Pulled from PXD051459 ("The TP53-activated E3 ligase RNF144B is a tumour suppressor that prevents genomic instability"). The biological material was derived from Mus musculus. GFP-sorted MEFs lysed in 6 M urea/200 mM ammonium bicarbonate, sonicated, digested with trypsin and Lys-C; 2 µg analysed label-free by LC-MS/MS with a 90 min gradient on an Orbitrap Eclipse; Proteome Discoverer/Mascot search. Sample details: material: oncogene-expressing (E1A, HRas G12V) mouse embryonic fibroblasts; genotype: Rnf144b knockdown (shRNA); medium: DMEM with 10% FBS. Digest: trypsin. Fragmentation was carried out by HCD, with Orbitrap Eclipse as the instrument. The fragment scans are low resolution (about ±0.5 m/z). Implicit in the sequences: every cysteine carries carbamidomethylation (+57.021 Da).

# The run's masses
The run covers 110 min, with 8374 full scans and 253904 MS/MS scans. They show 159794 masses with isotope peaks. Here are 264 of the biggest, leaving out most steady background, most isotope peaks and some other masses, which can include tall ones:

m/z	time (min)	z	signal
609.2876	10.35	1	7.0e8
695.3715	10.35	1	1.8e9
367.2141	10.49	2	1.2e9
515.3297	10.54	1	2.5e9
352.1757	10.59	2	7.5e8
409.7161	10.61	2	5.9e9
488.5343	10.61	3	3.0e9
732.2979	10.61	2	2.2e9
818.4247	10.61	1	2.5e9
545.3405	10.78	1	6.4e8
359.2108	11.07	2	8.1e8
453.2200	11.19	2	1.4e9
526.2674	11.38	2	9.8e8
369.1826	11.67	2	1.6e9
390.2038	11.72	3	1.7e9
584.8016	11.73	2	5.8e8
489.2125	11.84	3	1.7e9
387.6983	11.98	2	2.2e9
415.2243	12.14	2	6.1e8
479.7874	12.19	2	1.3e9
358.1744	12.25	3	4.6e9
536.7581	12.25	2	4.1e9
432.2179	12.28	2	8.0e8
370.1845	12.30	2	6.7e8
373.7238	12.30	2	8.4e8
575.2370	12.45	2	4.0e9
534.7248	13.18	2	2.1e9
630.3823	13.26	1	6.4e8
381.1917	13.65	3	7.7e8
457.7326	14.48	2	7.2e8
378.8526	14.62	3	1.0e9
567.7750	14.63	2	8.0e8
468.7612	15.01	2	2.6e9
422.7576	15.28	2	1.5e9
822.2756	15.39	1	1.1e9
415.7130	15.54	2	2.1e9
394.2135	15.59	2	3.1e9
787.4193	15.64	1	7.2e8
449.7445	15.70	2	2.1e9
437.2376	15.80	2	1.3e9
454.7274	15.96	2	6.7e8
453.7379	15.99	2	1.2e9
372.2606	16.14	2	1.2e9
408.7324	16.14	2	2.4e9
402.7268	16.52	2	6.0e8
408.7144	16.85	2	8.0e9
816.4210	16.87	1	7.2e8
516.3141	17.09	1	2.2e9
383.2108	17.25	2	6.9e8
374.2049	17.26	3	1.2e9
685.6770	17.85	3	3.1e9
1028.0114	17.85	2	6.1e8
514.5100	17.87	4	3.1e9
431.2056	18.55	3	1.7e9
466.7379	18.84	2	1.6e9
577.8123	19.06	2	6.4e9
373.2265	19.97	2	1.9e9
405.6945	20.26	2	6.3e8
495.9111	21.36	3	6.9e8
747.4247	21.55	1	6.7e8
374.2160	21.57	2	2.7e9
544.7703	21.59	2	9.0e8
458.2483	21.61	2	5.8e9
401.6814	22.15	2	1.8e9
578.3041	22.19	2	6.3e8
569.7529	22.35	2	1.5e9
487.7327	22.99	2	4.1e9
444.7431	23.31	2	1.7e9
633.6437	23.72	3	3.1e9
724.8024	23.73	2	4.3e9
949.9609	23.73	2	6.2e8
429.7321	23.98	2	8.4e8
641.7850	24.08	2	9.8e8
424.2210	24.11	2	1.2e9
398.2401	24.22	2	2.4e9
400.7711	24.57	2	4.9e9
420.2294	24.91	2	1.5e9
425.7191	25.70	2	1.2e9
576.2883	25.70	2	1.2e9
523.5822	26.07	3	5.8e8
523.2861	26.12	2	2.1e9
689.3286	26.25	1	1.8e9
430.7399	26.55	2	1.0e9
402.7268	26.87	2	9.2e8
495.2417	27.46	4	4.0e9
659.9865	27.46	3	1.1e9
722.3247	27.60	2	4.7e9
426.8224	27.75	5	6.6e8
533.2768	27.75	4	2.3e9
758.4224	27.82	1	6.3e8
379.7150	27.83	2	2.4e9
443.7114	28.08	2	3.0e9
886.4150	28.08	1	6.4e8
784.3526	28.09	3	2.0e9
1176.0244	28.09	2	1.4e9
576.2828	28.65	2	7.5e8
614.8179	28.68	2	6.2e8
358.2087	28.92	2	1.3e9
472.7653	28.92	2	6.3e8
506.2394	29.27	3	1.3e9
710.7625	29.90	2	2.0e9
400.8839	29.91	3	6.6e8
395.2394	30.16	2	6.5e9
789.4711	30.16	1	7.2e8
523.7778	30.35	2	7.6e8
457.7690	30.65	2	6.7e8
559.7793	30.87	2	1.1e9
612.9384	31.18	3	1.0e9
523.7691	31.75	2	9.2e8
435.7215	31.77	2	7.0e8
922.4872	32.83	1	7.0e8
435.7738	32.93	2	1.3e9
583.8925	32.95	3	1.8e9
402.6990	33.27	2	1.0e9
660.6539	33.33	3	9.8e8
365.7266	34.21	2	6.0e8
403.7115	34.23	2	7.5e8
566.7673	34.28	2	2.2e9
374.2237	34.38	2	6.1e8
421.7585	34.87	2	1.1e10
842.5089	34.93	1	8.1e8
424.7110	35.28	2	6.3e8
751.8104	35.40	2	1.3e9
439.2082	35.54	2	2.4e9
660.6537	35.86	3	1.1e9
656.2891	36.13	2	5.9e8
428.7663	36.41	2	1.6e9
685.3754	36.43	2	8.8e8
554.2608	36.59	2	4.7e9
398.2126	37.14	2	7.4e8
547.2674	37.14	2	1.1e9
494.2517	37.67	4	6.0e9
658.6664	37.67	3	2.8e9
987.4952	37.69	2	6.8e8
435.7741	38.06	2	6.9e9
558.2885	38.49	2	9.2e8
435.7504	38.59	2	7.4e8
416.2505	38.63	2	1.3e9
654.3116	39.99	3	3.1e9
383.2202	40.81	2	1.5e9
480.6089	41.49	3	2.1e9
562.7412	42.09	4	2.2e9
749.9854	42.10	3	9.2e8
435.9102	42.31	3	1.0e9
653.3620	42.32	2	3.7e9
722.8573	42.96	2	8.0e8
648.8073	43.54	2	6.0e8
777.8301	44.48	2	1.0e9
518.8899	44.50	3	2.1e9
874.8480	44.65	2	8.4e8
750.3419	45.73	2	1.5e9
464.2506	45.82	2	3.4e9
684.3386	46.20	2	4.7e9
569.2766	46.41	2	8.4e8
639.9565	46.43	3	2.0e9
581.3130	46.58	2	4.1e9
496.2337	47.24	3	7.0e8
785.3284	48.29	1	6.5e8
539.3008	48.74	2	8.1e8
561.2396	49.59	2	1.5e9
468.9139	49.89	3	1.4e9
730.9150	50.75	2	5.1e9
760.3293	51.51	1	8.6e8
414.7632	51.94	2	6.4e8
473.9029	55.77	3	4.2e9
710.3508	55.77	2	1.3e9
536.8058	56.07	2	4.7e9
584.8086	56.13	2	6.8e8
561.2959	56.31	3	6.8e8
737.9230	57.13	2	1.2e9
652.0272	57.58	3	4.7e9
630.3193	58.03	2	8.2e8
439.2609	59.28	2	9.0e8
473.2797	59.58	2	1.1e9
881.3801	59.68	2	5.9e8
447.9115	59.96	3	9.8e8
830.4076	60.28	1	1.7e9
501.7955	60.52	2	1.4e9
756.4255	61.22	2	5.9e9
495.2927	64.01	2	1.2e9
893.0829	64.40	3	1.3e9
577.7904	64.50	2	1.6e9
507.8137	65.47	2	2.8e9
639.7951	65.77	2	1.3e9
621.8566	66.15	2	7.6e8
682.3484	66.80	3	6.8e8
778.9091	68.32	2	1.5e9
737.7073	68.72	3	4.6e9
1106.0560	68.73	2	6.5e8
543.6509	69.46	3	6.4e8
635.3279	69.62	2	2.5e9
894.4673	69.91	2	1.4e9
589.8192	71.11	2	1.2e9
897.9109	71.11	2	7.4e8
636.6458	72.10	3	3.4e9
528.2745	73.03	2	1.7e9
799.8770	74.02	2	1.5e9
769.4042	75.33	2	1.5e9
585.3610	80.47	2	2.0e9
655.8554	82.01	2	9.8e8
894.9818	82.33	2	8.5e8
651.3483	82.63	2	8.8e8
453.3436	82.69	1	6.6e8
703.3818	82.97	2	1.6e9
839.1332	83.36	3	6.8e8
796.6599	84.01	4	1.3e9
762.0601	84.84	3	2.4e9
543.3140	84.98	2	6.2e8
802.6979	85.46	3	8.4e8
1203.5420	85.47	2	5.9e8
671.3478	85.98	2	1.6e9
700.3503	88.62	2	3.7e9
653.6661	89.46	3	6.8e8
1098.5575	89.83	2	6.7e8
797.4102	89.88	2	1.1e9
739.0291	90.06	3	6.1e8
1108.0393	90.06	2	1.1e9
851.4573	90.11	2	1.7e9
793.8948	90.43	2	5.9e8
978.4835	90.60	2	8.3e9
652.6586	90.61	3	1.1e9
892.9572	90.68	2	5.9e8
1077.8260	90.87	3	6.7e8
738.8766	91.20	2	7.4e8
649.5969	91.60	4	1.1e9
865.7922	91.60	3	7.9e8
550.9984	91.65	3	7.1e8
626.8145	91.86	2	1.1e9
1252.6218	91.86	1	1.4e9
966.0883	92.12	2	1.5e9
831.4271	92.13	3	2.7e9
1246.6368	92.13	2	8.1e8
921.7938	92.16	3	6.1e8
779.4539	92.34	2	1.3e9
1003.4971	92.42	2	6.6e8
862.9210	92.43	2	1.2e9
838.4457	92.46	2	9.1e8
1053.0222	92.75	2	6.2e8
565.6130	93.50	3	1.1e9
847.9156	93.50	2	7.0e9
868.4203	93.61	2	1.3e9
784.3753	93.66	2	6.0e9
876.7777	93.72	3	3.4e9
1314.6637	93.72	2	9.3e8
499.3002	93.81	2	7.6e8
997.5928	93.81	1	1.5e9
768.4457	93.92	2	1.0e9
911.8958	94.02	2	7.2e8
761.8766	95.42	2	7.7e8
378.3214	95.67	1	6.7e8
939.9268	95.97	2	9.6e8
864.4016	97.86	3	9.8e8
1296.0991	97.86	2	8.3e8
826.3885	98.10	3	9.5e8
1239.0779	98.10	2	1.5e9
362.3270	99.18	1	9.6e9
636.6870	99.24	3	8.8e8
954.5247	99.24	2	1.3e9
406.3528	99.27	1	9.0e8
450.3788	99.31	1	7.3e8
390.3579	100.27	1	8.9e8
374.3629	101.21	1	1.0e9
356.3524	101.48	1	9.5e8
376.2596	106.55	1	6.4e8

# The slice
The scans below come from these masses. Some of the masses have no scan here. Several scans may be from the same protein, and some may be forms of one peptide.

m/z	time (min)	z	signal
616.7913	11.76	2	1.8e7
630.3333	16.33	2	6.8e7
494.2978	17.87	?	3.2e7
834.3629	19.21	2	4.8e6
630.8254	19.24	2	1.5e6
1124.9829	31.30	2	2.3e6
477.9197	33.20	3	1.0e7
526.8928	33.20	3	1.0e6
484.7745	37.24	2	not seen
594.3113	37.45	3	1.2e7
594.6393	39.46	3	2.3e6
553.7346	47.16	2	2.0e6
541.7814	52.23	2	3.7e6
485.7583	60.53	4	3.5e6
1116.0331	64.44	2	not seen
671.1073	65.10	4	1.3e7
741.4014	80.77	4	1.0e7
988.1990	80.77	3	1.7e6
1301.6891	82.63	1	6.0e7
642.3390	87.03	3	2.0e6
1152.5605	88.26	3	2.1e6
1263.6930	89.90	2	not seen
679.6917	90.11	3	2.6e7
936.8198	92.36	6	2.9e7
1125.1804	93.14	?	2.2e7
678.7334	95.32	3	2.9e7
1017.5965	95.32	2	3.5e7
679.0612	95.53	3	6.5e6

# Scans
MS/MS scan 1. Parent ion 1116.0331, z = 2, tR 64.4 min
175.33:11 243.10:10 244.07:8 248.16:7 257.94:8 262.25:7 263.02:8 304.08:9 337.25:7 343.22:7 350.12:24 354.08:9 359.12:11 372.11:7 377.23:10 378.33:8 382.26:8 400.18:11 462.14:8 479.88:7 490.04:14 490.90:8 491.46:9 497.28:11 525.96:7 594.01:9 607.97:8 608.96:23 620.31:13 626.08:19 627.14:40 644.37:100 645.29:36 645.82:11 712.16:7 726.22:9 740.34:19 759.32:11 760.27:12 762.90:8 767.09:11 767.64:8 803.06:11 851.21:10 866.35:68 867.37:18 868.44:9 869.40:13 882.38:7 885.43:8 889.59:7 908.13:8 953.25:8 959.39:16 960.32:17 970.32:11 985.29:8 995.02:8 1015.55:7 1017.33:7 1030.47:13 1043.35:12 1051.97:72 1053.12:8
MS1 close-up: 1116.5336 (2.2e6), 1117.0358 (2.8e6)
Peaks accounted for: 175.33 -> y(1)+ +R, 304.08 -> y(2)+ +E, 644.37 -> y(5)+ +QVL, 759.32 -> y(6)+ +D, 959.39 -> y(8)+ +AE, 866.35 -> y(14)++, 1051.97 -> y(17)++ +NQE, 372.11 -> b(3)+ +ENQ, 400.18 -> y(3)-NH3+, 354.08 -> b(3)-H2O+, 645.29 -> y(5)+ M+1
Best candidate: ENQEPLRFEEAEDQVLER
Certainty: very strong, 99%
Protein: Nestin (Nes, Q6P5H2)

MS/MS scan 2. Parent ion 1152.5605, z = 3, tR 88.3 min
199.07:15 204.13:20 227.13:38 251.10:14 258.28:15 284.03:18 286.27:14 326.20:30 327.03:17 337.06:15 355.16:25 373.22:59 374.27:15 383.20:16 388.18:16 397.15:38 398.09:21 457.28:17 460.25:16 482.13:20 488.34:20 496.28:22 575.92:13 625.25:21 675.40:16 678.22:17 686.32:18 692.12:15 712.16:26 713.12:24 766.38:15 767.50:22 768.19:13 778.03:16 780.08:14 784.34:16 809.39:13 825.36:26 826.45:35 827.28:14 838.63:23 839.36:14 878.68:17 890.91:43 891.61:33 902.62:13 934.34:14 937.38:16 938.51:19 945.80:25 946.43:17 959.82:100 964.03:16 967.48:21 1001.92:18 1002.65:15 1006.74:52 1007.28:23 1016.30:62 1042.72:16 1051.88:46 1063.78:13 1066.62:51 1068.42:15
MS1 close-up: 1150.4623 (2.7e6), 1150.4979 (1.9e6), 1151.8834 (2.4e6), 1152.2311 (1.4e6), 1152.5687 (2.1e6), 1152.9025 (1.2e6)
Peaks accounted for: 482.13 -> y(3)+ +CFR, 712.16 -> y(5)+ +TE, 825.36 -> y(6)+ +I, 938.51 -> y(7)+ +L, 1066.62 -> y(8)+ +Q, 902.62 -> y(15)++, 326.20 -> b(3)+ +STH, 397.15 -> b(4)+ +A, 199.07 -> b(4)++, 496.28 -> b(5)+ +V, 625.25 -> b(6)+ +E, 809.39 -> b(8)+ +LA, 891.61 -> b(16)++, 959.82 -> b(17)++ +H, 1051.88 -> b(19)++ +LA, 678.22 -> y(17)+++ or b(18)+++, 1016.30 -> y(17)++ or b(18)++
Best candidate: STHAVELACRDPSQ[+0.9840]VEHLASSLQLITECFR
Certainty: very weak, 35%
Other contenders: STHAVELACRDPSQVEHLASSLQ[+0.9840]LITECFR - very weak, 15%
Protein: Ataxin-10 (Atxn10, P28658), if the peptide is right

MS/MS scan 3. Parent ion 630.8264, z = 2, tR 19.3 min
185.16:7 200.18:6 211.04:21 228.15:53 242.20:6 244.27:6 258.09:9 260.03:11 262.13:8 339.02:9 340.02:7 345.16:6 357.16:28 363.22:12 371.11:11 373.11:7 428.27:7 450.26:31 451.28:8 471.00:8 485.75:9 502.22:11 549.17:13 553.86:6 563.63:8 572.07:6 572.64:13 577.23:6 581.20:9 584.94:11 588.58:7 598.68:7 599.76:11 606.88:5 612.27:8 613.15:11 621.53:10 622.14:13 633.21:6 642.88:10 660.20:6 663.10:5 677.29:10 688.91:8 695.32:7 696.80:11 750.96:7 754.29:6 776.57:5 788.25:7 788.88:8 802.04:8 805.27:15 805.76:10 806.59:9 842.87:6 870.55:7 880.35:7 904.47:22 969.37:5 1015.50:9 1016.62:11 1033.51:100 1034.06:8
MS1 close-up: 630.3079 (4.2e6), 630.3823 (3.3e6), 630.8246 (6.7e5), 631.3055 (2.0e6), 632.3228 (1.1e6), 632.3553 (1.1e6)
Peaks accounted for: 262.13 -> y(2)+ +N[+0.9840]K, 363.22 -> y(3)+ +T, 450.26 -> y(4)+ +S, 549.17 -> y(5)+ +V, 677.29 -> y(6)+ +Q, 805.27 -> y(7)+ +Q, 904.47 -> y(8)+ +V, 1033.51 -> y(9)+ +E, 581.20 -> y(10)++ +Q, 228.15 -> b(2)+ +VQ, 357.16 -> b(3)+ +E, 345.16 -> y(3)-H2O+, 1015.50 -> y(9)-H2O+, 211.04 -> b(2)-NH3+, 695.32 -> b(6)-NH3+, 200.18 -> a(2)+, 428.27 -> a(4)+, 870.55 -> a(8)+, 622.14 -> precursor-H2O++, 451.28 -> y(4)+ M+1
Best candidate: VQEVQQVSTN[+0.9840]K
Certainty: very strong, 98%
Protein: Fatty acid synthase (Fasn, P19096)

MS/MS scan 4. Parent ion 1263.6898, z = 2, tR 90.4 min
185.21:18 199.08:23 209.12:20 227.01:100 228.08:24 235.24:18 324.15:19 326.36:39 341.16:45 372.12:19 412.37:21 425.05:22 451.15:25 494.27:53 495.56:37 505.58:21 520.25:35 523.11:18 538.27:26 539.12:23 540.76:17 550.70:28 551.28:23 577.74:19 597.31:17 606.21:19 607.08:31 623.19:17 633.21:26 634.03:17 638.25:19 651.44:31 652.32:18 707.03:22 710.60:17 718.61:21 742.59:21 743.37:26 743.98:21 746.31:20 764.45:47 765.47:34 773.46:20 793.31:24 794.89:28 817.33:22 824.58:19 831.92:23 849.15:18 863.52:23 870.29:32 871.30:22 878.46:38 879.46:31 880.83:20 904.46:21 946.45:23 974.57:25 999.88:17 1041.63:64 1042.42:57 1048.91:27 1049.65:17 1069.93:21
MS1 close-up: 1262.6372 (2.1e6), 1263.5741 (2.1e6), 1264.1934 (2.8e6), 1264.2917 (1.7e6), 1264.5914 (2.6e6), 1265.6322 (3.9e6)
Peaks accounted for: 227.01 -> y(2)+ +HA, 326.36 -> y(3)+ +V, 494.27 -> y(5)+ +PA, 742.59 -> y(7)+ +FT, 1041.63 -> y(10)+ +PSD, 451.15 -> b(4)+, 538.27 -> b(5)+ +S, 651.44 -> b(6)+ +L, 764.45 -> b(7)+ +L, 863.52 -> b(8)+ +V, 520.25 -> b(5)-H2O+, 633.21 -> b(6)-H2O+, 746.31 -> b(7)-H2O+, 946.45 -> b(9)-H2O+, 199.08 -> a(2)+, 1049.65 -> a(10)+, 209.12 -> b(2)-H2O+ or y(2)-H2O+
Best candidate: LLSHSLLVTLASHLPSDFTPAVHA
Certainty: strong, 90%
Protein: Hemoglobin subunit alpha (HBA, P01966, Bos taurus) (or a close relative), a common contaminant

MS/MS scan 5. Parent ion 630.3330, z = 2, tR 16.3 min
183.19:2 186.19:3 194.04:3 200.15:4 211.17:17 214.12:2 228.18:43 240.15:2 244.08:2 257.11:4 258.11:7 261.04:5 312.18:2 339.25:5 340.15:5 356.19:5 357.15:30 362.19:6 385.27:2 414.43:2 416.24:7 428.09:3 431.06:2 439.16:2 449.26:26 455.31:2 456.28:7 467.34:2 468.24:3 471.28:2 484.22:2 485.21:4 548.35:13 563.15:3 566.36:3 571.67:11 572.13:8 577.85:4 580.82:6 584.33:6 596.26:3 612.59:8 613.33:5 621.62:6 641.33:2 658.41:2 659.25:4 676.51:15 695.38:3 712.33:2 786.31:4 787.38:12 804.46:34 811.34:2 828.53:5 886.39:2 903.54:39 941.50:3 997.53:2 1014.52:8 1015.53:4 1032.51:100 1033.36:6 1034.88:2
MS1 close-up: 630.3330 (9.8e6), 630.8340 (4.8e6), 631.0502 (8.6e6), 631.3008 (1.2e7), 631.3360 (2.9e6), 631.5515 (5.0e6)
Relative to scan 3, this peptide measures about 0.99 Da lighter. Shared peaks include scan 3's b(2)+, b(3)+ and y(10)++.
Peaks accounted for: 261.04 -> y(2)+ +NK, 362.19 -> y(3)+ +T, 449.26 -> y(4)+ +S, 548.35 -> y(5)+ +V, 676.51 -> y(6)+ +Q, 804.46 -> y(7)+ +Q, 903.54 -> y(8)+ +V, 1032.51 -> y(9)+ +E, 580.82 -> y(10)++ +Q, 228.18 -> b(2)+ +VQ, 357.15 -> b(3)+ +E, 456.28 -> b(4)+ +V, 584.33 -> b(5)+ +Q, 712.33 -> b(6)+ +Q, 811.34 -> b(7)+ +V, 658.41 -> y(6)-H2O+, 787.38 -> y(7)-NH3+, 1014.52 -> y(9)-H2O+, 211.17 -> b(2)-NH3+, 340.15 -> b(3)-NH3+, 566.36 -> b(5)-H2O+, 695.38 -> b(6)-NH3+, 200.15 -> a(2)+, 1033.36 -> y(9)+ M+1
Best candidate: VQEVQQVSTNK
Certainty: very strong, 99%
Protein: Fatty acid synthase (Fasn, P19096)

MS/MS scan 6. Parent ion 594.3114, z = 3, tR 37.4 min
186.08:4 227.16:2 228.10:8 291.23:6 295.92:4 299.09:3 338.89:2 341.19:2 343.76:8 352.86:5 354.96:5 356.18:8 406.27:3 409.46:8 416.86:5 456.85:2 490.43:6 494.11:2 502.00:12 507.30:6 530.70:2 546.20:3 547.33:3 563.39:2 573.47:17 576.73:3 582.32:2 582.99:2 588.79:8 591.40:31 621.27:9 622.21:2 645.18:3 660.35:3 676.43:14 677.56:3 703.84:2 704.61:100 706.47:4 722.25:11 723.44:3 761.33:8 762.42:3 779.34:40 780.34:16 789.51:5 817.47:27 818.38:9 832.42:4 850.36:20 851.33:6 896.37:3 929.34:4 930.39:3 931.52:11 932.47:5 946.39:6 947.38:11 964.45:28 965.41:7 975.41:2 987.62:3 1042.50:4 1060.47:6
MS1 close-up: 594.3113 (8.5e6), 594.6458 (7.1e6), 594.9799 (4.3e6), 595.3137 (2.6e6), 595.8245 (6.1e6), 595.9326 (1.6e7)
Peaks accounted for: 291.23 -> y(3)+ +GSK, 406.27 -> y(4)+ +D, 507.30 -> y(5)+ +T, 621.27 -> y(6)+ +N, 722.25 -> y(7)+ +T, 779.34 -> y(8)+ +G, 850.36 -> y(9)+ +A, 964.45 -> y(10)+ +N, 591.40 -> b(5)+, 817.47 -> b(7)+ +IL, 931.52 -> b(8)+ +N, 502.00 -> b(9)++ +A, 761.33 -> y(8)-H2O+, 832.42 -> y(9)-H2O+, 946.39 -> y(10)-H2O+, 947.38 -> y(10)-NH3+, 228.10 -> a(2)+, 676.43 -> a(6)+, 789.51 -> a(7)+, 622.21 -> y(6)+ M+1, 723.44 -> y(7)+ M+1, 762.42 -> y(8)-H2O+ M+1, 780.34 -> y(8)+ M+1, 818.38 -> b(7)+ M+1, 851.33 -> y(9)+ M+1, 932.47 -> b(8)+ M+1, 965.41 -> y(10)+ M+1
Best candidate: RVYATILNAGTNTDGSK
Certainty: very strong, 99%
Protein: Fatty acid synthase (Fasn, P19096)

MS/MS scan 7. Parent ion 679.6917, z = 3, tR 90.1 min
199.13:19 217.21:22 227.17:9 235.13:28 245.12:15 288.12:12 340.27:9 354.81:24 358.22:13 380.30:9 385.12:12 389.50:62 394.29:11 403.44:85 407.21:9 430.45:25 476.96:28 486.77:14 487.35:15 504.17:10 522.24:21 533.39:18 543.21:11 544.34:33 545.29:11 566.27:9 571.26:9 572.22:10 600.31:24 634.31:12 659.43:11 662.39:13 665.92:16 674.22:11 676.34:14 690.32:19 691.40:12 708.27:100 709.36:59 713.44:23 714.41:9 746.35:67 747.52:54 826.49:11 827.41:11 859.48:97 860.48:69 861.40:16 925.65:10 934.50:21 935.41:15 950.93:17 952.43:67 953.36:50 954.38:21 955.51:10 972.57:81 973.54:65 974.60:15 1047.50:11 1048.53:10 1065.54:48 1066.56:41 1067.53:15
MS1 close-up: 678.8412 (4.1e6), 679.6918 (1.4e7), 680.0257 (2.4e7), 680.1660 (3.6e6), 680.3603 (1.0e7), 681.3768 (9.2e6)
Peaks accounted for: 407.21 -> y(3)+ +FLK, 544.34 -> y(4)+ +H, 659.43 -> y(5)+ +D, 746.35 -> y(6)+ +S, 859.48 -> y(7)+ +I, 430.45 -> y(7)++, 972.57 -> y(8)+ +I, 486.77 -> y(8)++, 634.31 -> y(16)+++, 235.13 -> b(2)+ +HP, 522.24 -> b(5)+ +ASE, 708.27 -> b(6)+ +W, 354.81 -> b(6)++, 403.44 -> b(7)++ +P, 952.43 -> b(8)+ +F, 476.96 -> b(8)++, 1065.54 -> b(9)+ +L, 533.39 -> b(9)++, 288.12 -> b(3)-H2O+, 1047.50 -> b(9)-H2O+, 690.32 -> b(6)-H2O+ or b(12)++, 545.29 -> y(4)+ M+1, 709.36 -> b(6)+ M+1, 860.48 -> y(7)+ M+1, 953.36 -> b(8)+ M+1, 1066.56 -> b(9)+ M+1
Best candidate: HPASEWPFLIISDHFLK
Certainty: very strong, 99%
Protein: Ataxin-10 (Atxn10, P28658)

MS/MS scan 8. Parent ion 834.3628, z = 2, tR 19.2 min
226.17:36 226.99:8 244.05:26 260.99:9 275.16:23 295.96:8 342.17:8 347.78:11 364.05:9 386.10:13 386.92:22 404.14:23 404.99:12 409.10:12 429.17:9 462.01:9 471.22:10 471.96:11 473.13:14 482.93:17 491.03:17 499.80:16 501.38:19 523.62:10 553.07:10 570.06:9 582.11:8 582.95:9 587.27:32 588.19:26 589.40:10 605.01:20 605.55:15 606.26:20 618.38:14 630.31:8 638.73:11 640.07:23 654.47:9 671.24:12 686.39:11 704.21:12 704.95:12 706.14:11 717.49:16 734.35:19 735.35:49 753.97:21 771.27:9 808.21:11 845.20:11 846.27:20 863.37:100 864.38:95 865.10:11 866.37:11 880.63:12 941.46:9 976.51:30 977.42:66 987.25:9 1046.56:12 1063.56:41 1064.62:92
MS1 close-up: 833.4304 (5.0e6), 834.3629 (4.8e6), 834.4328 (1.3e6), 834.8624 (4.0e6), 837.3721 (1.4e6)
Peaks accounted for: 734.35 -> y(7)+, 863.37 -> y(8)+ +E, 976.51 -> y(9)+ +I, 1063.56 -> y(10)+ +S, 244.05 -> b(2)+ +EN, 605.01 -> b(5)+ +CNS, 226.17 -> b(2)-H2O+, 386.10 -> b(3)-H2O+, 386.92 -> b(3)-NH3+, 404.14 -> y(4)+ or b(3)+, 587.27 -> b(5)-H2O+ or y(6)-H2O+
Best candidate: ENCNSSIEENSGTVK
Certainty: very strong, 99%
Protein: Nestin (Nes, Q6P5H2)

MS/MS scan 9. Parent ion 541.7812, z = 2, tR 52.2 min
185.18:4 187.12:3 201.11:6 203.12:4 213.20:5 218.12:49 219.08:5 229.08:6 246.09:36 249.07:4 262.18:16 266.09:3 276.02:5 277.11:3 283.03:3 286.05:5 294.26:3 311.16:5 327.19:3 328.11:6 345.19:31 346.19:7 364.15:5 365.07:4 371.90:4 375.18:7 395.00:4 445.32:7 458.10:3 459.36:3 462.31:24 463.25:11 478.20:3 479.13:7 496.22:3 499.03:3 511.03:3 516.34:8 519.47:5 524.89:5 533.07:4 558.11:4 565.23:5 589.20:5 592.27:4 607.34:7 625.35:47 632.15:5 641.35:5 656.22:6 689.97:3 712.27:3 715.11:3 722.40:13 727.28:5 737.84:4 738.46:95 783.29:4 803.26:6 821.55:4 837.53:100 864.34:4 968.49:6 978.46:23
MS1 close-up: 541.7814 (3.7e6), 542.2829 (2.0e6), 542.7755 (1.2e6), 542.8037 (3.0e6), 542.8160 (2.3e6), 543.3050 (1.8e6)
Peaks accounted for: 262.18 -> y(2)+ +DK, 375.18 -> y(3)+ +I, 462.31 -> y(4)+ +S, 625.35 -> y(5)+ +Y, 738.46 -> y(6)+ +I, 837.53 -> y(7)+ +V, 968.49 -> y(8)+ +M, 246.09 -> b(2)+ +NM, 345.19 -> b(3)+ +V, 821.55 -> b(7)+, 445.32 -> y(4)-NH3+, 607.34 -> y(5)-H2O+, 229.08 -> b(2)-NH3+, 327.19 -> b(3)-H2O+, 328.11 -> b(3)-NH3+, 218.12 -> a(2)+
Best candidate: NMVIYSIDK
Certainty: very strong, 99%
Protein: PAT complex subunit CCDC47 (Ccdc47, Q9D024)

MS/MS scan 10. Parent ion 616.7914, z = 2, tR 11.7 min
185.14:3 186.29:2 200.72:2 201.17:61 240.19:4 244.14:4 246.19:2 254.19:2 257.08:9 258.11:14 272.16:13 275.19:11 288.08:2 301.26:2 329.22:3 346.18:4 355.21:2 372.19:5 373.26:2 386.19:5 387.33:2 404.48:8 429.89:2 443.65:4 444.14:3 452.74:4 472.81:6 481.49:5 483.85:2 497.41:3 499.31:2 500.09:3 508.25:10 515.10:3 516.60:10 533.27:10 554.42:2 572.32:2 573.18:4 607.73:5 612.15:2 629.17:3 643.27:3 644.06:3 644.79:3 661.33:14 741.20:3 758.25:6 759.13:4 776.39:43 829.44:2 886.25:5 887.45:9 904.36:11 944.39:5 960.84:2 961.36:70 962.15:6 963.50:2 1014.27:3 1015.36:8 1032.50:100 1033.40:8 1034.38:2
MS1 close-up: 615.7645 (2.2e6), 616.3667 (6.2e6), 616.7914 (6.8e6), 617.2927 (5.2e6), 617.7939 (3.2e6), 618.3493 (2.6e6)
Peaks accounted for: 275.19 -> y(2)+ +QK, 533.27 -> y(4)+ +EE, 661.33 -> y(5)+ +Q, 776.39 -> y(6)+ +D, 904.36 -> y(7)+ +Q, 452.74 -> y(7)++, 961.36 -> y(8)+ +G, 1032.50 -> y(9)+ +A, 516.60 -> y(9)++, 201.17 -> b(2)+ +SL, 272.16 -> b(3)+ +A, 329.22 -> b(4)+ +G, 572.32 -> b(6)+ +QD, 829.44 -> b(8)+ +QE, 257.08 -> y(2)-H2O+, 258.11 -> y(2)-NH3+, 386.19 -> y(3)-H2O+, 643.27 -> y(5)-H2O+, 758.25 -> y(6)-H2O+, 887.45 -> y(7)-NH3+, 944.39 -> y(8)-NH3+, 1015.36 -> y(9)-NH3+, 254.19 -> b(3)-H2O+, 244.14 -> a(3)+, 301.26 -> a(4)+, 1033.40 -> y(9)+ M+1
Best candidate: SLAGQDQEEQK
Certainty: very strong, 99%
Protein: Nestin (Nes, Q6P5H2)

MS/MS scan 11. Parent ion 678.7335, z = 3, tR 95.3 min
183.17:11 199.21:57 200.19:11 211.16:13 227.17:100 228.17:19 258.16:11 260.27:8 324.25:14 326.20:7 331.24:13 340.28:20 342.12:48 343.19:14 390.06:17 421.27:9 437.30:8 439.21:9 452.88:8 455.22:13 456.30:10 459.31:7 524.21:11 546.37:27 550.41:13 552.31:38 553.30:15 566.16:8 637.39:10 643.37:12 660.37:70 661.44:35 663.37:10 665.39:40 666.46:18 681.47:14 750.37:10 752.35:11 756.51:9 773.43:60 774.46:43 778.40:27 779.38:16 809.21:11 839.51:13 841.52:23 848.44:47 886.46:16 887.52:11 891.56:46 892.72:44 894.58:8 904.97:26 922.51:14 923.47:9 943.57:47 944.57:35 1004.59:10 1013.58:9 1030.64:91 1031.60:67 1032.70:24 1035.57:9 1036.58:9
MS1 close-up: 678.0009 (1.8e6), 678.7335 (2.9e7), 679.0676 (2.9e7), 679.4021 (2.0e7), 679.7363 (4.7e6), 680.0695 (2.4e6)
Peaks accounted for: 260.27 -> y(2)+ +LK, 331.24 -> y(3)+ +A, 459.31 -> y(4)+ +Q, 546.37 -> y(5)+ +S, 660.37 -> y(6)+ +N, 773.43 -> y(7)+ +L, 886.46 -> y(8)+ +L, 943.57 -> y(9)+ +G, 1030.64 -> y(10)+ +S, 848.44 -> y(16)++, 904.97 -> y(17)++ +L, 227.17 -> b(2)+ +LL, 340.28 -> b(3)+ +L, 437.30 -> b(4)+ +P, 681.47 -> b(6)+ +ED, 778.40 -> b(7)+ +P, 891.56 -> b(8)+ +L, 1004.59 -> b(9)+ +I, 643.37 -> y(6)-NH3+, 1013.58 -> y(10)-NH3+, 663.37 -> b(6)-H2O+, 199.21 -> a(2)+, 661.44 -> y(6)+ M+1, 779.38 -> b(7)+ M+1, 887.52 -> y(8)+ M+1, 1031.60 -> y(10)+ M+1
Best candidate: LLLPEDPLISGLLNSQALK
Certainty: very strong, 99%
Protein: Fatty acid synthase (Fasn, P19096)

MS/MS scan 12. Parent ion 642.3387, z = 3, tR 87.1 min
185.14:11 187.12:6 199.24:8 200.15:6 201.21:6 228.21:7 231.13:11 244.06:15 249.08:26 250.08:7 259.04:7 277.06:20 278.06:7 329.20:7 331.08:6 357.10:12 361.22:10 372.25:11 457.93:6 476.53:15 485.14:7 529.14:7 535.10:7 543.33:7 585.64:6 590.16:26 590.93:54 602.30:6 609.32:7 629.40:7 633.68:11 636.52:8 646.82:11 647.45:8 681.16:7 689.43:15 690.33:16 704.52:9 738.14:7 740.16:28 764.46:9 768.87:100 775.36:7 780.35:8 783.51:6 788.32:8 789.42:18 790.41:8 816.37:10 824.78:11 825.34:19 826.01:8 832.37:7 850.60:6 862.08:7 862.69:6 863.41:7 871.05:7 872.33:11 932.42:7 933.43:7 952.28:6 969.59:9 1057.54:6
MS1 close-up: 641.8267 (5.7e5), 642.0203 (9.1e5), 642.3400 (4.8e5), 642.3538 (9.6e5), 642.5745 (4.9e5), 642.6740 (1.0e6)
Peaks accounted for: 361.22 -> y(3)+ +LTK, 704.52 -> y(6)+ +LDD, 832.37 -> y(7)+ +Q, 969.59 -> y(8)+ +H, 646.82 -> y(11)++ +IPL, 740.16 -> y(13)++ +GE, 768.87 -> y(14)++ +G, 825.34 -> y(15)++ +L, 277.06 -> b(2)+ +EF, 231.13 -> y(2)-NH3+, 372.25 -> b(3)-H2O+, 249.08 -> a(2)+, 476.53 -> y(4)+ or y(8)-H2O++
Best candidate: EFLGGEIPLHQLDDLTK
Certainty: very strong, 99%
Protein: Unconventional myosin-XIX (Myo19, Q5SV80)

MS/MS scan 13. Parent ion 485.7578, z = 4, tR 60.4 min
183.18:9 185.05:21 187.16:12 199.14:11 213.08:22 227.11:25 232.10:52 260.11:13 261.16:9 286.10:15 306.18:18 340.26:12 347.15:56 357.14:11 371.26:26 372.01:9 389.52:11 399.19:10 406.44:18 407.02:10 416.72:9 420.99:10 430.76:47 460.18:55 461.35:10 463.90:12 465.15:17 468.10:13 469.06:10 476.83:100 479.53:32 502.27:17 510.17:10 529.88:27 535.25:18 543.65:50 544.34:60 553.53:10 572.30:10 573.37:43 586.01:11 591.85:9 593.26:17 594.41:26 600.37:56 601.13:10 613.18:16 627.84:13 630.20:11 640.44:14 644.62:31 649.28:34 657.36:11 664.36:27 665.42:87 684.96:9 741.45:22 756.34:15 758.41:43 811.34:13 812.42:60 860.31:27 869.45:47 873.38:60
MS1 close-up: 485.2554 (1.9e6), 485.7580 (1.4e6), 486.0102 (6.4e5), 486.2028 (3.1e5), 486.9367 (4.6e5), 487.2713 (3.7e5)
Peaks accounted for: 232.10 -> y(2)+ +GR, 347.15 -> y(3)+ +D, 460.18 -> y(4)+ +L, 573.37 -> y(5)+ +L, 741.45 -> y(7)+ +PA, 535.25 -> b(4)+, 649.28 -> b(5)+ +N, 860.31 -> b(7)+ +PN, 430.76 -> b(7)++, 479.53 -> b(8)++ +P, 543.65 -> b(9)++ +E, 600.37 -> b(10)++ +I, 461.35 -> y(4)+ M+1
Best candidate: LHFHNPNPEIPALLDGR
Certainty: very strong, 99%
Protein: Fatty acid synthase (Fasn, P19096)

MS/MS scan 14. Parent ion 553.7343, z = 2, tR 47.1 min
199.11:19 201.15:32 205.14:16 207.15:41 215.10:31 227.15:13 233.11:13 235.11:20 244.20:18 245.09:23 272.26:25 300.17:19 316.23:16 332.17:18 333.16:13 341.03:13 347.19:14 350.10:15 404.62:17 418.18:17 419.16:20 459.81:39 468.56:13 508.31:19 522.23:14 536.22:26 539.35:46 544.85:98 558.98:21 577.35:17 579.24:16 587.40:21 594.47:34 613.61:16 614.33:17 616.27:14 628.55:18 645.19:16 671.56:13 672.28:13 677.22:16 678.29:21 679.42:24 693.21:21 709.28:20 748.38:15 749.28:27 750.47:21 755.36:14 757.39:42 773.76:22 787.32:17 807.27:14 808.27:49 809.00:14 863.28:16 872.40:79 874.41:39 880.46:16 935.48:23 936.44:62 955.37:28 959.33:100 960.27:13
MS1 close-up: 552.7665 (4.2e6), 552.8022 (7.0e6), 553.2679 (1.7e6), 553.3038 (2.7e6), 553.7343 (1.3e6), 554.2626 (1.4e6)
Peaks accounted for: 594.47 -> y(4)+, 757.39 -> y(5)+ +Y, 872.40 -> y(6)+ +D, 959.33 -> y(7)+ +S, 235.11 -> b(2)+ +FS, 350.10 -> b(3)+ +D, 614.33 -> b(5)+ +YT, 316.23 -> y(2)-NH3+, 332.17 -> b(3)-H2O+, 207.15 -> a(2)+, 544.85 -> precursor-H2O++
Best candidate: FSDYTCWK
Certainty: very strong, 99%
Protein: F-box/WD repeat-containing protein 8 (Fbxw8, Q8BIA4)

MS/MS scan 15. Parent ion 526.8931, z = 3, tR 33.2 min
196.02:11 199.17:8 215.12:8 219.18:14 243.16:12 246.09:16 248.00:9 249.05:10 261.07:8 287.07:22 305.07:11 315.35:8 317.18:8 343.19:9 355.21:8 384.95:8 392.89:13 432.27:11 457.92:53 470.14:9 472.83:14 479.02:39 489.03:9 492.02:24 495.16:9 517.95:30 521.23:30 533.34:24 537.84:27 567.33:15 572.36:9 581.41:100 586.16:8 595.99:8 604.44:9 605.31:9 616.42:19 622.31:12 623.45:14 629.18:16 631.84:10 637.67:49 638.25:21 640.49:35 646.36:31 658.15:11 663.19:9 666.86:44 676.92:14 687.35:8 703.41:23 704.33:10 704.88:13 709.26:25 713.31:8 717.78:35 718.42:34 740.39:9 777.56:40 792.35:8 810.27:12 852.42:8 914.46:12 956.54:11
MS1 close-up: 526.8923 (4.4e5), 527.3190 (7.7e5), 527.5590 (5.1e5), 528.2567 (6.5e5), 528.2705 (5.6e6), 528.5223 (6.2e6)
Peaks accounted for: 432.27 -> y(3)+ +CPR, 533.34 -> y(4)+ +T, 646.36 -> y(5)+ +L, 777.56 -> y(6)+ +M, 914.46 -> y(7)+ +H, 457.92 -> y(7)++, 537.84 -> y(8)++ +C, 581.41 -> y(9)++ +S, 637.67 -> y(10)++ +L, 717.78 -> y(11)++ +C, 479.02 -> y(11)+++, 305.07 -> b(3)+ +GSC, 287.07 -> b(3)-H2O+, 392.89 -> b(7)-H2O++, 521.23 -> precursor-H2O+++
Best candidate: GSCLSCHMLTCPR
Certainty: very strong, 99%
Protein: DNA-directed RNA polymerase I subunit RPA1 (Polr1a, O35134)

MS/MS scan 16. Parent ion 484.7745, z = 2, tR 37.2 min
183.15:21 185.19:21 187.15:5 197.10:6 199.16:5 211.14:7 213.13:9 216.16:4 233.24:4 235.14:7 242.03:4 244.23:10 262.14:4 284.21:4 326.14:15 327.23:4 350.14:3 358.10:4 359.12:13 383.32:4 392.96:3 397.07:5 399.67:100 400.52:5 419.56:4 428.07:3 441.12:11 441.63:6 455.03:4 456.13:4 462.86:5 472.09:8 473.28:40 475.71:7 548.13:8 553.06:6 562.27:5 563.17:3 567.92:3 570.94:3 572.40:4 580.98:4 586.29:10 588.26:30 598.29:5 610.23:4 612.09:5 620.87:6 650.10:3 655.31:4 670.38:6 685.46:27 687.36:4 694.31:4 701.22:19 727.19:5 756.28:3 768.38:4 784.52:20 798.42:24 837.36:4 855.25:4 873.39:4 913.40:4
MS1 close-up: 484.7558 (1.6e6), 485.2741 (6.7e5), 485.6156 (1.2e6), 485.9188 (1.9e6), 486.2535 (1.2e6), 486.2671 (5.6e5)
Peaks accounted for: 262.14 -> y(2)+ +DK, 359.12 -> y(3)+ +P, 472.09 -> y(4)+ +L, 586.29 -> y(5)+ +N, 685.46 -> y(6)+ +V, 784.52 -> y(7)+ +V, 441.12 -> y(8)++ +P, 185.19 -> b(2)+ +SP, 284.21 -> b(3)+ +V, 383.32 -> b(4)+ +V, 610.23 -> b(6)+ +NL, 244.23 -> y(2)-H2O+
Best candidate: SPVVNLPDK
Certainty: very strong, 99%
Protein: Aprataxin and PNK-like factor (Aplf, Q9D842)

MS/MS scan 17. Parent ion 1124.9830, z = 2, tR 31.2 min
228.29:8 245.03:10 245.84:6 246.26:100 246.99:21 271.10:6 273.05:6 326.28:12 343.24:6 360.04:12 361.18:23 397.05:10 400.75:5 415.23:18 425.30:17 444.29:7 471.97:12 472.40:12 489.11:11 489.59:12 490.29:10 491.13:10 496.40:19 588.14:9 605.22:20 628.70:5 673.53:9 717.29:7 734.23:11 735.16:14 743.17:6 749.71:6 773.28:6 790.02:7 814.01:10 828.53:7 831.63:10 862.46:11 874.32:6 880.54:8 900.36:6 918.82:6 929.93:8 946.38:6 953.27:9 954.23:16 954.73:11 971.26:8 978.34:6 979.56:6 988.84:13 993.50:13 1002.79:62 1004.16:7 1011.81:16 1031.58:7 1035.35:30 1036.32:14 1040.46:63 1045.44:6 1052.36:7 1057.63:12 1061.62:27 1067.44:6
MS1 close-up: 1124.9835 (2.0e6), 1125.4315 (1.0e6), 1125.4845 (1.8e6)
Peaks accounted for: 246.26 -> y(2)+ +VK, 361.18 -> y(3)+ +D, 605.22 -> y(5)+ +DE, 734.23 -> y(6)+ +E, 978.34 -> y(8)+ +ED, 1035.35 -> y(9)+ +G, 743.17 -> b(10)+, 880.54 -> b(18)++, 343.24 -> y(3)-H2O+, 588.14 -> y(5)-NH3+, 717.29 -> y(6)-NH3+, 425.30 -> b(6)-H2O+, 496.40 -> b(7)-H2O+, 1067.44 -> b(12)-H2O+, 415.23 -> a(6)+, 1002.79 -> b(20)++ or y(19)-H2O++, 1036.32 -> y(9)+ M+1
Best candidate: VAGGGTAGGDRWEGEDEDEDVK
Certainty: very strong, 99%
Protein: Eukaryotic translation initiation factor 3 subunit J-A (Eif3j1, Q3UGC7) (or a close relative)

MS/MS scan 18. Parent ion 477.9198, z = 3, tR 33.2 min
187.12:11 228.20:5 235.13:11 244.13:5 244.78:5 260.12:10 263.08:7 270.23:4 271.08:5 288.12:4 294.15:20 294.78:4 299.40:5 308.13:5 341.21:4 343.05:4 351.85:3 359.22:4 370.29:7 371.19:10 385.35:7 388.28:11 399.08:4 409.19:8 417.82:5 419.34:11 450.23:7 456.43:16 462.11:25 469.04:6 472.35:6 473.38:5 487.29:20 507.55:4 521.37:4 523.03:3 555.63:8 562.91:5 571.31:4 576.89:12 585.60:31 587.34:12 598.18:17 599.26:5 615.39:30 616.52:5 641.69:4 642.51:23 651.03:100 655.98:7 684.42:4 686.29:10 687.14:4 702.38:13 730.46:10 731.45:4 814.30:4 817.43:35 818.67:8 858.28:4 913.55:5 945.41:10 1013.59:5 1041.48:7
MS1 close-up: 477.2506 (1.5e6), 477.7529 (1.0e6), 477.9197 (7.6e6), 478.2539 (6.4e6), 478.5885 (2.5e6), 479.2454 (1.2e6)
Peaks accounted for: 260.12 -> y(2)+ +IK, 388.28 -> y(3)+ +Q, 487.29 -> y(4)+ +V, 615.39 -> y(5)+ +Q, 730.46 -> y(6)+ +D, 1013.59 -> y(9)+ +PVS, 507.55 -> y(9)++, 585.60 -> y(10)++ +R, 651.03 -> y(11)++ +M, 263.08 -> b(2)+ +MM, 419.34 -> b(3)+ +R, 702.38 -> b(6)+ +PVS, 351.85 -> b(6)++, 945.41 -> b(8)+ +DQ, 370.29 -> y(3)-H2O+, 371.19 -> y(3)-NH3+, 235.13 -> a(2)+, 817.43 -> y(7)+ or b(7)+, 616.52 -> y(5)+ M+1, 731.45 -> y(6)+ M+1
Best candidate: MMRPVSDQVQIK
Certainty: very strong, 99%
Protein: PAT complex subunit CCDC47 (Ccdc47, Q9D024)

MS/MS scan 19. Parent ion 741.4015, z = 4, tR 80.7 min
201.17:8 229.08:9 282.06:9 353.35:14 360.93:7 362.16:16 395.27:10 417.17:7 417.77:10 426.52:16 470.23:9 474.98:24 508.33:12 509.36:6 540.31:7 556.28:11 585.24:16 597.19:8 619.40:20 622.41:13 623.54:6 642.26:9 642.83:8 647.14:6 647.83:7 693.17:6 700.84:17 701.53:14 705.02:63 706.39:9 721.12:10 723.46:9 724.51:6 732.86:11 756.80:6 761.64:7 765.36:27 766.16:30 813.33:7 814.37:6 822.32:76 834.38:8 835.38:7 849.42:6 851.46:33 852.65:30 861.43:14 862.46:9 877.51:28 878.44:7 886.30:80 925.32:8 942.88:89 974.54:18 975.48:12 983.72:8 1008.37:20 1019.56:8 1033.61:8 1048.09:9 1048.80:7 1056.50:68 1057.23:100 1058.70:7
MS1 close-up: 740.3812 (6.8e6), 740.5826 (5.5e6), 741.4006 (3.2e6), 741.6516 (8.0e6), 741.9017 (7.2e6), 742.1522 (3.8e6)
Peaks accounted for: 556.28 -> y(5)+, 849.42 -> y(7)+ +RH, 619.40 -> y(11)++, 700.84 -> y(12)++ +Y, 765.36 -> y(13)++ +E, 822.32 -> y(14)++ +L, 886.30 -> y(15)++ +Q, 942.88 -> y(16)++ +L, 1008.37 -> y(17)++ +M, 1056.50 -> y(18)++ +P, 705.02 -> y(18)+++, 282.06 -> b(3)+ +IPA, 395.27 -> b(4)+ +L, 508.33 -> b(5)+ +L, 622.41 -> b(6)+ +N, 723.46 -> b(7)+ +T, 851.46 -> b(8)+ +Q, 474.98 -> b(9)++ +P, 706.39 -> b(7)-NH3+, 834.38 -> b(8)-NH3+, 623.54 -> b(6)+ M+1
Best candidate: IPALLNTQPMLQLEYTATDRHPQALK
Certainty: very strong, 98%
Protein: Fatty acid synthase (Fasn, P19096)

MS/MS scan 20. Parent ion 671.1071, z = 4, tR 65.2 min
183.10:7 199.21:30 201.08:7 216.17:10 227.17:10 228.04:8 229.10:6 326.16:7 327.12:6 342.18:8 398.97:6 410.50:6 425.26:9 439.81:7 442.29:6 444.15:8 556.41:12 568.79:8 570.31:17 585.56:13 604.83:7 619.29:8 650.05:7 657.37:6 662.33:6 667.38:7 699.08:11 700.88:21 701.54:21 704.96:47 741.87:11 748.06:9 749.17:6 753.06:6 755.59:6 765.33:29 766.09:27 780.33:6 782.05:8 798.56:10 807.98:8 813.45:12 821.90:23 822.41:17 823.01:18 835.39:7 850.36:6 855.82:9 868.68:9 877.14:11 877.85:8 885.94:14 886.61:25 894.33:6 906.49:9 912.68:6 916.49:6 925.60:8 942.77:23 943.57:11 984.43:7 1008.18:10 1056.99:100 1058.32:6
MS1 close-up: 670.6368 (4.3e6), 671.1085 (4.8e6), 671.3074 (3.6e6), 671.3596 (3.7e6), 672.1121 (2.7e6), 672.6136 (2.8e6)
Against scan 19, the neutral mass is about 281.18 Da lighter. The peaks in common include that scan's y(12)++, y(13)++, y(14)++, y(15)++, y(16)++, y(17)++, y(18)++ and y(18)+++. Shifted by that mass: that scan's b(5)+ to 227.17 (b(2)+ here), b(8)+ to 570.31 (b(5)+ here).
Peaks accounted for: 556.41 -> y(5)+, 568.79 -> y(10)++, 619.29 -> y(11)++ +T, 700.88 -> y(12)++ +Y, 765.33 -> y(13)++ +E, 821.90 -> y(14)++ +L, 885.94 -> y(15)++ +Q, 942.77 -> y(16)++ +L, 1008.18 -> y(17)++ +M, 1056.99 -> y(18)++ +P, 704.96 -> y(18)+++, 227.17 -> b(2)+ +LL, 570.31 -> b(5)+ +NTQ, 667.38 -> b(6)+ +P, 798.56 -> b(7)+ +M, 877.14 -> y(15)-H2O++, 199.21 -> a(2)+, 425.26 -> b(4)-NH3+ or y(7)++
Best candidate: LLNTQPMLQLEYTATDRHPQALK
Certainty: very strong, 99%
Protein: Fatty acid synthase (Fasn, P19096)

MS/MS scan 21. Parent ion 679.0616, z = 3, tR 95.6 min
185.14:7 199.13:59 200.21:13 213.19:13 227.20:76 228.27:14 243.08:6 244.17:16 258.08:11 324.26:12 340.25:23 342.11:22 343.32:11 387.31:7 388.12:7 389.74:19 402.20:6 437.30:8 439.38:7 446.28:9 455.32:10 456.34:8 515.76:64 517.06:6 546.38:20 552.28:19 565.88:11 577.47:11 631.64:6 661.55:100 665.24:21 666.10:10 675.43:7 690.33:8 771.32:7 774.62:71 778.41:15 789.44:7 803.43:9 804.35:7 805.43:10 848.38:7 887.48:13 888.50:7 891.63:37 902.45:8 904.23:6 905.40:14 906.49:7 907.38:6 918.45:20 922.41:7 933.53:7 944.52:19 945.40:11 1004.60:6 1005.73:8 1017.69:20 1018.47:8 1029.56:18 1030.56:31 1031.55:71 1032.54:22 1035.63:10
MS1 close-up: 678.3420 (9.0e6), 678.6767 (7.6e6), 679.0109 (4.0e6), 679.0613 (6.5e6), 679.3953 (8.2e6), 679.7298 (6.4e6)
Relative to scan 11, the neutral mass is about 0.98 Da heavier. The peaks in common include that scan's b(3)+, b(4)+, b(7)+, b(8)+, b(9)+, y(5)+, y(16)++ and y(17)++.
Peaks accounted for: 546.38 -> y(5)+, 661.55 -> y(6)+ +N[+0.9840], 774.62 -> y(7)+ +L, 887.48 -> y(8)+ +L, 944.52 -> y(9)+ +G, 1031.55 -> y(10)+ +S, 848.38 -> y(16)++, 905.40 -> y(17)++ +L, 227.20 -> b(2)+ +LL, 340.25 -> b(3)+ +L, 437.30 -> b(4)+ +P, 778.41 -> b(7)+ +EDP, 389.74 -> b(7)++, 891.63 -> b(8)+ +L, 1004.60 -> b(9)+ +I, 243.08 -> y(2)-NH3+, 565.88 -> b(11)-H2O++, 199.13 -> a(2)+, 945.40 -> y(9)+ M+1, 1032.54 -> y(10)+ M+1
Best candidate: LLLPEDPLISGLLN[+0.9840]SQALK
Certainty: strong, 95%
Protein: Fatty acid synthase (Fasn, P19096)

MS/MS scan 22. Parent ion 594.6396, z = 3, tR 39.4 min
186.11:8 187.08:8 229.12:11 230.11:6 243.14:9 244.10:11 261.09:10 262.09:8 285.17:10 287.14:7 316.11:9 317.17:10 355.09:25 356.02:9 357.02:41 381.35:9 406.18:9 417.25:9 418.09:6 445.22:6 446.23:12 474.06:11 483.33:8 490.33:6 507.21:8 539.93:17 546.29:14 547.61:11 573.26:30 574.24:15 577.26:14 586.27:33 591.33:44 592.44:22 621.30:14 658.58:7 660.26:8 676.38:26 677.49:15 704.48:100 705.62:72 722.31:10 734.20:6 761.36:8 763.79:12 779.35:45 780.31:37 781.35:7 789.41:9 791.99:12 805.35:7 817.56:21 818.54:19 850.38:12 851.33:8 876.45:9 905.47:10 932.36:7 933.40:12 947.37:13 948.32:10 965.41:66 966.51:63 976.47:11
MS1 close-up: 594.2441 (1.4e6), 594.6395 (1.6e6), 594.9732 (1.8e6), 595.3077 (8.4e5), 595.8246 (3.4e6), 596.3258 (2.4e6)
Compared with scan 6, the neutral mass is about 0.98 Da heavier. Shared peaks include that scan's b(5)+, b(7)+, y(4)+, y(5)+, y(6)+, y(7)+, y(8)+ and y(9)+.
Peaks accounted for: 406.18 -> y(4)+, 507.21 -> y(5)+ +T, 621.30 -> y(6)+ +N, 722.31 -> y(7)+ +T, 779.35 -> y(8)+ +G, 850.38 -> y(9)+ +A, 965.41 -> y(10)+ +N[+0.9840], 483.33 -> y(10)++, 539.93 -> y(11)++ +L, 763.79 -> y(15)++, 490.33 -> b(4)+, 591.33 -> b(5)+ +T, 704.48 -> b(6)+ +I, 817.56 -> b(7)+ +L, 761.36 -> y(8)-H2O+, 381.35 -> y(8)-H2O++, 947.37 -> y(10)-H2O+, 676.38 -> a(6)+, 592.44 -> b(5)+ M+1
Best candidate: RVYATILN[+0.9840]AGTNTDGSK
Certainty: very strong, 98%
Protein: Fatty acid synthase (Fasn, P19096)

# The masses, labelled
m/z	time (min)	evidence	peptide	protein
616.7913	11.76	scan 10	SLAGQDQEEQK	Nes
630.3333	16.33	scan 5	VQEVQQVSTNK	Fasn
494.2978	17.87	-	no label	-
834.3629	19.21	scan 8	ENCNSSIEENSGTVK	Nes
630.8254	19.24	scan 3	VQEVQQVSTN[+0.9840]K	Fasn
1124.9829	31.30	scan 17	VAGGGTAGGDRWEGEDEDEDVK	Eif3j1 (or a close relative)
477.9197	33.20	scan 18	MMRPVSDQVQIK	Ccdc47
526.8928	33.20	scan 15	GSCLSCHMLTCPR	Polr1a
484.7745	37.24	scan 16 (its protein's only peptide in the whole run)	SPVVNLPDK	Aplf (rests on one peptide)
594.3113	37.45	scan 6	RVYATILNAGTNTDGSK	Fasn
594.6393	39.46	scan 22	RVYATILN[+0.9840]AGTNTDGSK	Fasn
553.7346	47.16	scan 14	FSDYTCWK	Fbxw8
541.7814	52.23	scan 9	NMVIYSIDK	Ccdc47
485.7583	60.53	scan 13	LHFHNPNPEIPALLDGR	Fasn
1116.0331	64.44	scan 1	ENQEPLRFEEAEDQVLER	Nes
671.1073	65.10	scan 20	LLNTQPMLQLEYTATDRHPQALK	Fasn
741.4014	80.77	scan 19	IPALLNTQPMLQLEYTATDRHPQALK	Fasn
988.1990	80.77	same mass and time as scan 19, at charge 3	IPALLNTQPMLQLEYTATDRHPQALK	Fasn
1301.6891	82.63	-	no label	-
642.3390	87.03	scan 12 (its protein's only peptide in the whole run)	EFLGGEIPLHQLDDLTK	Myo19 (rests on one peptide)
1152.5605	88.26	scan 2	STHAVELACRDPSQ[+0.9840]VEHLASSLQLITECFR (only a guess)	Atxn10, if the peptide is right
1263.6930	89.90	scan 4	LLSHSLLVTLASHLPSDFTPAVHA	HBA of Bos taurus (or a close relative), a contaminant
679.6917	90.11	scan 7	HPASEWPFLIISDHFLK	Atxn10
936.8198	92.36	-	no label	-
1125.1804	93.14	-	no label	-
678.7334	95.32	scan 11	LLLPEDPLISGLLNSQALK	Fasn
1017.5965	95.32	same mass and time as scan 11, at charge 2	LLLPEDPLISGLLNSQALK	Fasn
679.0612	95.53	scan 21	LLLPEDPLISGLLN[+0.9840]SQALK	Fasn

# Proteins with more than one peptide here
- Scans 1, 8 and 10: 3 peptides of Nestin (Nes, Q6P5H2). These scans cover residues 560-574, 702-719 and 1032-1042 of its 1864 residues.
- Scans 3, 5, 6, 11, 13, 19, 20, 21 and 22: 6 peptides of Fatty acid synthase (Fasn, P19096). These scans cover residues 241-257, 357-373, 479-489, 1202-1220 and 1251-1276 of its 2504 residues.
- Scans 9 and 18: 2 peptides of PAT complex subunit CCDC47 (Ccdc47, Q9D024). These scans cover residues 237-248 and 384-392 of its 483 residues.